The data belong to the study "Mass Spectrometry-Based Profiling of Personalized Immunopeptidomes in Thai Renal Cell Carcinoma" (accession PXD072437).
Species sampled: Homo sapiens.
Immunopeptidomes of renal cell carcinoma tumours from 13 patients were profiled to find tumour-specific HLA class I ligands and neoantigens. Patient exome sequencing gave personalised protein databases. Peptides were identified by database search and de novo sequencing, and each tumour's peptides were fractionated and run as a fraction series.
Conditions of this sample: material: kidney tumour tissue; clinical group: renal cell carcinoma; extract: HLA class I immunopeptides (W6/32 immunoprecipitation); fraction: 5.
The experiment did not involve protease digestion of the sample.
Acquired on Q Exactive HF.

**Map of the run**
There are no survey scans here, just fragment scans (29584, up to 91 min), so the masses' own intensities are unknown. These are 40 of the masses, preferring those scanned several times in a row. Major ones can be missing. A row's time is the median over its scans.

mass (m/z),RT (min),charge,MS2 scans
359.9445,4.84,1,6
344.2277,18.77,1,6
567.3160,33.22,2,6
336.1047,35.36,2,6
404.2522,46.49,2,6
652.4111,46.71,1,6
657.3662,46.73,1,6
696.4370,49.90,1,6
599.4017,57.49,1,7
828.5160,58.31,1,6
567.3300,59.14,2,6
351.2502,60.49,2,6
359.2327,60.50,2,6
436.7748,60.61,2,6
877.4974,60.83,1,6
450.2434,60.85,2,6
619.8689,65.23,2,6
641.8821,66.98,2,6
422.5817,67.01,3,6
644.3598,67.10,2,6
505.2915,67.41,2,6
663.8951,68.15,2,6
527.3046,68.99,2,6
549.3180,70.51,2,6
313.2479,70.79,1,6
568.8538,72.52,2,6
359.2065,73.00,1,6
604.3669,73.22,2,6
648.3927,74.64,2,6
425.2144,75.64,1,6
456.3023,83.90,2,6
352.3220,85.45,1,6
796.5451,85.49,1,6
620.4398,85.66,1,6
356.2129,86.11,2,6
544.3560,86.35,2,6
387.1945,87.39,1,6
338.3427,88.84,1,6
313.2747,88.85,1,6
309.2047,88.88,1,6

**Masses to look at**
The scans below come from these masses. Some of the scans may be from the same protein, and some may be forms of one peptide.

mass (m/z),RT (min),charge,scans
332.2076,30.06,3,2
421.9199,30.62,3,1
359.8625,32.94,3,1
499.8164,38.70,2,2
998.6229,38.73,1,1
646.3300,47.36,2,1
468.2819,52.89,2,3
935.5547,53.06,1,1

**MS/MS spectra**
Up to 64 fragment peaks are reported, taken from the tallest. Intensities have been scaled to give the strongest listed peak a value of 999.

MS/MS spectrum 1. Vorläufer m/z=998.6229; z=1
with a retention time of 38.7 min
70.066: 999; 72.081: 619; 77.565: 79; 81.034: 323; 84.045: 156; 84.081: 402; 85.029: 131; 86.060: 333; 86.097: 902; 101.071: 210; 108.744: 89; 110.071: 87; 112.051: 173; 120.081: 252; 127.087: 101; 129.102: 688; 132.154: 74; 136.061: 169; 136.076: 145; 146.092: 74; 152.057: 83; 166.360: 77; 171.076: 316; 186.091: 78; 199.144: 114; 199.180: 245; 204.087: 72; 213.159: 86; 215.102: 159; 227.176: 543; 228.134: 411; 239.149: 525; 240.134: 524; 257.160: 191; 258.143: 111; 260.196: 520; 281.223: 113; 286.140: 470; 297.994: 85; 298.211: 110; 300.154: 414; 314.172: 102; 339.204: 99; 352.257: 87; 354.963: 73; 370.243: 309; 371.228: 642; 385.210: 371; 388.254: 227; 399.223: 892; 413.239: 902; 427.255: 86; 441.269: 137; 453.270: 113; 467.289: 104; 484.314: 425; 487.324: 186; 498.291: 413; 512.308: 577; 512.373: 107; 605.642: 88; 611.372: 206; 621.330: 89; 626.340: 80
Call: ILADVVQKL (very likely) or ADVVLLQKL (long shot)
Ions assigned (first sequence):
- y2 +KL, 260.196
- y3 +Q, 388.254
- y4 +V, 487.324
- b2 +IL, 227.176
- b3 +A, 298.211
- b4 +D, 413.239
- b5 +V, 512.308
- b6 +V, 611.372
- y3-H2O, 370.243
- a2, 199.180
- a5, 484.314
- internal ADV, 286.140
- internal LAD, 300.154
- internal DVV, 314.172
- internal ADVV, 385.210
- internal LADV, 399.223
- imm V, 72.081
- imm Q-NH3, 84.045
- imm K-NH3, 84.081
- imm L/I, 86.097
- imm Q, 101.071

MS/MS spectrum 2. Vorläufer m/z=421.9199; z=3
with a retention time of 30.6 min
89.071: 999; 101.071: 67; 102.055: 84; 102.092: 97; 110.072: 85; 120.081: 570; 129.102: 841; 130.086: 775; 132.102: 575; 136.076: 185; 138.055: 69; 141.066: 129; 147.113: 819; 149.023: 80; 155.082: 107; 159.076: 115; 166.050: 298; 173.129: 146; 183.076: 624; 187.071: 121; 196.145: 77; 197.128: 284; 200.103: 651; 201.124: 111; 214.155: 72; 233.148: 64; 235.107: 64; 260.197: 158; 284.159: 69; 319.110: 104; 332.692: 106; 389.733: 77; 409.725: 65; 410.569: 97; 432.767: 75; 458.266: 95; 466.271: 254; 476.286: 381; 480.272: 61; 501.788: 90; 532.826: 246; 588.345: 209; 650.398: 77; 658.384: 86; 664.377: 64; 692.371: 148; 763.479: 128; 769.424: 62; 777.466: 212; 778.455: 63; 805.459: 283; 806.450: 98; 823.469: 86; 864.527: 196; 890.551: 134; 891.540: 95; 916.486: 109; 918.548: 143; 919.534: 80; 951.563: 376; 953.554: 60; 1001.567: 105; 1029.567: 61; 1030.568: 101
Call: AQLSTIRSFLK (near certain)
Ions assigned:
- y1 +K, 147.113
- y2 +L, 260.197
- y5 +RSF, 650.398
- y6 +I, 763.479
- y7 +T, 864.527
- y7 2+, 432.767
- y8 +S, 951.563
- y8 2+, 476.286
- y9 2+ +L, 532.826
- b2 +AQ, 200.103
- y1-H2O, 129.102
- y1-NH3, 130.086
- y10-NH3 2+, 588.345
- b2-NH3, 183.076
- internal LS-CO, 173.129
- internal LS, 201.124
- internal SF, 235.107
- imm Q, 101.071
- imm F, 120.081

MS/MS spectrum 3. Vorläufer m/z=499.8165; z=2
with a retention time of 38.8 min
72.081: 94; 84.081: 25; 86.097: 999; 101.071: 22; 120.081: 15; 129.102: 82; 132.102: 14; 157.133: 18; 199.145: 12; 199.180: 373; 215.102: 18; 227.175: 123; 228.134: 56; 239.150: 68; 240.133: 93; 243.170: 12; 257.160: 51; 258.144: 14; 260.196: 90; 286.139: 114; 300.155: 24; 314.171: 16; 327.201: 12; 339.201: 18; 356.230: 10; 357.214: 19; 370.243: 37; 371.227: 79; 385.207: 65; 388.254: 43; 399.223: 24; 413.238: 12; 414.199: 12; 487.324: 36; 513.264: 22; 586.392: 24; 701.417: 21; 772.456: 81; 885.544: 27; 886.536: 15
The same neutral mass as scan 1, in a different charge state and at about the same time. The peaks in common include scan 1's b2, b4, y2, y3 and y4.
Call: ILADVVQKL (near certain)
Ions assigned:
- y1 +L, 132.102
- y2 +K, 260.196
- y3 +Q, 388.254
- y4 +V, 487.324
- y5 +V, 586.392
- y6 +D, 701.417
- y7 +A, 772.456
- y8 +L, 885.544
- b2 +IL, 227.175
- b4 +AD, 413.238
- y2-NH3, 243.170
- y3-H2O, 370.243
- y3-NH3, 371.227
- a2, 199.180
- internal VV, 199.145
- internal DV, 215.102
- internal VQ, 228.134
- internal QK, 257.160
- internal ADV, 286.139
- internal LAD, 300.155
- internal DVV, 314.171
- internal VVQ, 327.201
- internal VQK, 356.230
- internal ADVV, 385.207
- internal LADV, 399.223
- imm V, 72.081
- imm K-NH3, 84.081
- imm L/I, 86.097
- imm Q, 101.071

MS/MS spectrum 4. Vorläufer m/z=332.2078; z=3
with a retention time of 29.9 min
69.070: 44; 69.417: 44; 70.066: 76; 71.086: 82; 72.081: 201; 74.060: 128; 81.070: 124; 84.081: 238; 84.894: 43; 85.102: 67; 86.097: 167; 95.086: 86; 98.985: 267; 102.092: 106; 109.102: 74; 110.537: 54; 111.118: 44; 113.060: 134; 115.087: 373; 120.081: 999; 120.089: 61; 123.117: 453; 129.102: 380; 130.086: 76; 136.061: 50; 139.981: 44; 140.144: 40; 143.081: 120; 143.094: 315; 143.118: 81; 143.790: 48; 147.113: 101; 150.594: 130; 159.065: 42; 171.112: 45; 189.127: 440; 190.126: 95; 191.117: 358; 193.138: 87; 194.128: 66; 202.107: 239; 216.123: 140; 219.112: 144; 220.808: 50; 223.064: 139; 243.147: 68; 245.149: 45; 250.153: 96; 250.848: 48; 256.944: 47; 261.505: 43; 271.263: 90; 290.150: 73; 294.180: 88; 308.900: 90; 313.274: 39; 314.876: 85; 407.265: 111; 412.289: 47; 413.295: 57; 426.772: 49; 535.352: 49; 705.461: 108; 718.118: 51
Call: AAFAVKLFK (near certain)
Ions assigned:
- y1 +K, 147.113
- y1 2+, 74.060
- y2 +F, 294.180
- y3 +L, 407.265
- y4 +K, 535.352
- y6 +AV, 705.461
- y7 2+ +F, 426.772
- b2 +AA, 143.081
- b3 +F, 290.150
- y1-H2O, 129.102
- y1-NH3, 130.086
- a2, 115.087
- internal AVKL, 412.289
- imm V, 72.081
- imm K-NH3, 84.081
- imm L/I, 86.097
- imm F, 120.081

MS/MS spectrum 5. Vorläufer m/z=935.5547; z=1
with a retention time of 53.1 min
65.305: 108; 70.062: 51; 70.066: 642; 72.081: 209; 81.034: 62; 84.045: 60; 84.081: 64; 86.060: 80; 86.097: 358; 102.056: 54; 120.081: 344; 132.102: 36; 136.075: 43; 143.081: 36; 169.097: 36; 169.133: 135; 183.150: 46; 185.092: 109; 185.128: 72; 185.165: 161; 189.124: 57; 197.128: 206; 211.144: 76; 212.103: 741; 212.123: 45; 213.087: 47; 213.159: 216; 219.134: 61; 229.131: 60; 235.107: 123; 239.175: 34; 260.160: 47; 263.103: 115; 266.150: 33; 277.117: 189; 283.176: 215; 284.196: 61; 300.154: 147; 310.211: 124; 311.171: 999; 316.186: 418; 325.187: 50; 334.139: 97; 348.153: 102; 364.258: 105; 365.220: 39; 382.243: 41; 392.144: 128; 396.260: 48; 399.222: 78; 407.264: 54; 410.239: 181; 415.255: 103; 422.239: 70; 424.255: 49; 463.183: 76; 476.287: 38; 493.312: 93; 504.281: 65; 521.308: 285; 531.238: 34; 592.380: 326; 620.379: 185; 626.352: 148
Call: VPLPNVPSI (near certain)
Ions assigned:
- y1 +I, 132.102
- y2 +S, 219.134
- y3 +P, 316.186
- y4 +V, 415.255
- y6 +PN, 626.352
- b2 +VP, 197.128
- b3 +L, 310.211
- b4 +P, 407.264
- b5 +N, 521.308
- b6 +V, 620.379
- b5-NH3, 504.281
- a2, 169.133
- a5, 493.312
- a6, 592.380
- internal PNV, 311.171
- internal LPN, 325.187
- internal PLPN, 422.239
- internal LPNV, 424.255
- imm P, 70.066
- imm V, 72.081
- imm L/I, 86.097

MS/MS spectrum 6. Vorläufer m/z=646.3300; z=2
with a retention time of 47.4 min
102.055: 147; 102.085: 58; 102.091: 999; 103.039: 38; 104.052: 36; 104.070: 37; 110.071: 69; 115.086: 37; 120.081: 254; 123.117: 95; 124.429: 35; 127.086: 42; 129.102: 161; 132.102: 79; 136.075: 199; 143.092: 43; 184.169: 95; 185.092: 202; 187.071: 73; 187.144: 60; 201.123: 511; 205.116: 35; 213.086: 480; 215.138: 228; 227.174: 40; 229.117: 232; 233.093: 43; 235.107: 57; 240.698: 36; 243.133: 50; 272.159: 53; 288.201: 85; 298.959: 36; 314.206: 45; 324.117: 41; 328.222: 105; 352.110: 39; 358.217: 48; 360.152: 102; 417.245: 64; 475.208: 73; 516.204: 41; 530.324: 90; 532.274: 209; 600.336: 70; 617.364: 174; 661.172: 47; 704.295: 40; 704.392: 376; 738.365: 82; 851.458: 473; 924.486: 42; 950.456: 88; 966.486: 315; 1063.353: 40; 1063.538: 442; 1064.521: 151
Call: VEPDFSSIERL (near certain)
Ions assigned:
- y1 +L, 132.102
- y2 +R, 288.201
- y3 +E, 417.245
- y4 +I, 530.324
- y5 +S, 617.364
- y6 +S, 704.392
- y7 +F, 851.458
- y8 +D, 966.486
- y9 +P, 1063.538
- y9 2+, 532.274
- b2 +VE, 229.117
- y5-NH3, 600.336
- a2, 201.123
- internal PD-CO, 185.092
- internal PD, 213.086
- internal IE-CO, 215.138
- internal FS, 235.107
- internal IE, 243.133
- internal PDF, 360.152
- imm E, 102.055
- imm F, 120.081

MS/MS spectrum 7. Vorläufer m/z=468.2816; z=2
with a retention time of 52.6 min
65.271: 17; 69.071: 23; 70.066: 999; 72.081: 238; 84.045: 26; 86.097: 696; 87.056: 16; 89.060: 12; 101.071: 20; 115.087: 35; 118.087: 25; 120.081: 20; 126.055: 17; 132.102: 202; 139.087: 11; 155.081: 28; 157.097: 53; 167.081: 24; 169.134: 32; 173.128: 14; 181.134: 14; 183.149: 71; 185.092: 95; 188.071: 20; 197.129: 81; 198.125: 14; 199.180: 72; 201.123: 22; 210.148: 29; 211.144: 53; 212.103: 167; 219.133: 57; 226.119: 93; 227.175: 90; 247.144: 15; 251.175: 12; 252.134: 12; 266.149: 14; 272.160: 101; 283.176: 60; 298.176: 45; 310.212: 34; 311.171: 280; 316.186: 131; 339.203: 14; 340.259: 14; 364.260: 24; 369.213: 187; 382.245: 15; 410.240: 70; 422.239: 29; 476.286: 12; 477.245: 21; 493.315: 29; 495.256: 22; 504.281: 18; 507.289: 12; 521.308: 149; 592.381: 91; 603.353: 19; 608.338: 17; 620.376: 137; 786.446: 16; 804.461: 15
Same neutral mass as scan 5, at another charge and at about the same time. Recurring here: that scan's b2, b3, b5, b6, y1, y2 and y3.
Call: VPLPNVPSI (near certain)
Ions assigned:
- y1 +I, 132.102
- y2 +S, 219.133
- y3 +P, 316.186
- b2 +VP, 197.129
- b3 +L, 310.212
- b5 +PN, 521.308
- b6 +V, 620.376
- b8 +PS, 804.461
- y2-H2O, 201.123
- y3-H2O, 298.176
- y6-H2O, 608.338
- b5-NH3, 504.281
- b6-NH3, 603.353
- b8-H2O, 786.446
- a2, 169.134
- a5, 493.315
- a6, 592.381
- internal PS-CO, 157.097
- internal PS-H2O, 167.081
- internal PL-CO, 183.149
- internal PS, 185.092
- internal PL, 211.144
- internal PN, 212.103
- internal PNV, 311.171
- internal PLPN, 422.239
- internal PNVPS, 495.256
- imm P, 70.066
- imm V, 72.081
- imm L/I, 86.097
- imm N, 87.056

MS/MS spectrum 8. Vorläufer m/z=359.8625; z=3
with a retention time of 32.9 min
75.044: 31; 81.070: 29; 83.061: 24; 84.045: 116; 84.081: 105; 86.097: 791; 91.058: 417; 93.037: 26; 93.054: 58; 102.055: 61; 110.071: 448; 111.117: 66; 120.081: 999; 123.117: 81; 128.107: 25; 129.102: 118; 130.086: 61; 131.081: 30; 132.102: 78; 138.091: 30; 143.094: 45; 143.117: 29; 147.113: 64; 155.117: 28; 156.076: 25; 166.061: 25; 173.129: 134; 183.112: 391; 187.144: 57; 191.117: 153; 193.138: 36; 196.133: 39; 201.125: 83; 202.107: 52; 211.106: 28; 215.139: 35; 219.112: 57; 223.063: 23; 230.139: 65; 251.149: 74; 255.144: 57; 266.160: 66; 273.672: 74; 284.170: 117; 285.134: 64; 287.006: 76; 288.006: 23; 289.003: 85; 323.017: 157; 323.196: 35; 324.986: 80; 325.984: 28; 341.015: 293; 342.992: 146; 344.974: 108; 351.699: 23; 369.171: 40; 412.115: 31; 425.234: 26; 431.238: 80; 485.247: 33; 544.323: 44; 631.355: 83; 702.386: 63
Call: EVFASLFHK (near certain)
Ions assigned:
- y1 +K, 147.113
- y2 +H, 284.170
- y3 +F, 431.238
- y4 +L, 544.323
- y5 +S, 631.355
- y6 +A, 702.386
- y6 2+, 351.699
- y7 2+ +F, 425.234
- y1-H2O, 129.102
- y1-NH3, 130.086
- y2-H2O, 266.160
- b2-H2O, 211.106
- a1, 102.055
- a2, 201.125
- internal FA-CO, 191.117
- internal FA, 219.112
- internal FH, 285.134
- internal SLFH, 485.247
- imm E-H2O, 84.045
- imm K-NH3, 84.081
- imm L/I, 86.097
- imm H, 110.071
- imm F, 120.081

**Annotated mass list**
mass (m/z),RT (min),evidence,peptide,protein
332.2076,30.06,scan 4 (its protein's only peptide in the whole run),AAFAVKLFK,BZW1 (rests on one peptide)
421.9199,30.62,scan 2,AQLSTIRSFLK,EIF3L
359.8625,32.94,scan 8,EVFASLFHK,INF2
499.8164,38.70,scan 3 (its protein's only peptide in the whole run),ILADVVQKL,AOX1 (rests on one peptide)
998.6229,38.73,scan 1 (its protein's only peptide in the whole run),ILADVVQKL,AOX1 (rests on one peptide)
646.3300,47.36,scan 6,VEPDFSSIERL,INF2
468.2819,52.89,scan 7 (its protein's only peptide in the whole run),VPLPNVPSI,CHMP4B (or a close relative) (rests on one peptide)
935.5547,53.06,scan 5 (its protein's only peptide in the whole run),VPLPNVPSI,CHMP4B (or a close relative) (rests on one peptide)

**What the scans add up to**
- Scans 6 and 8: 2 peptides of Inverted formin-2 (INF2, Q27J81). These scans cover residues 273-281 and 595-605 of its 1249 residues.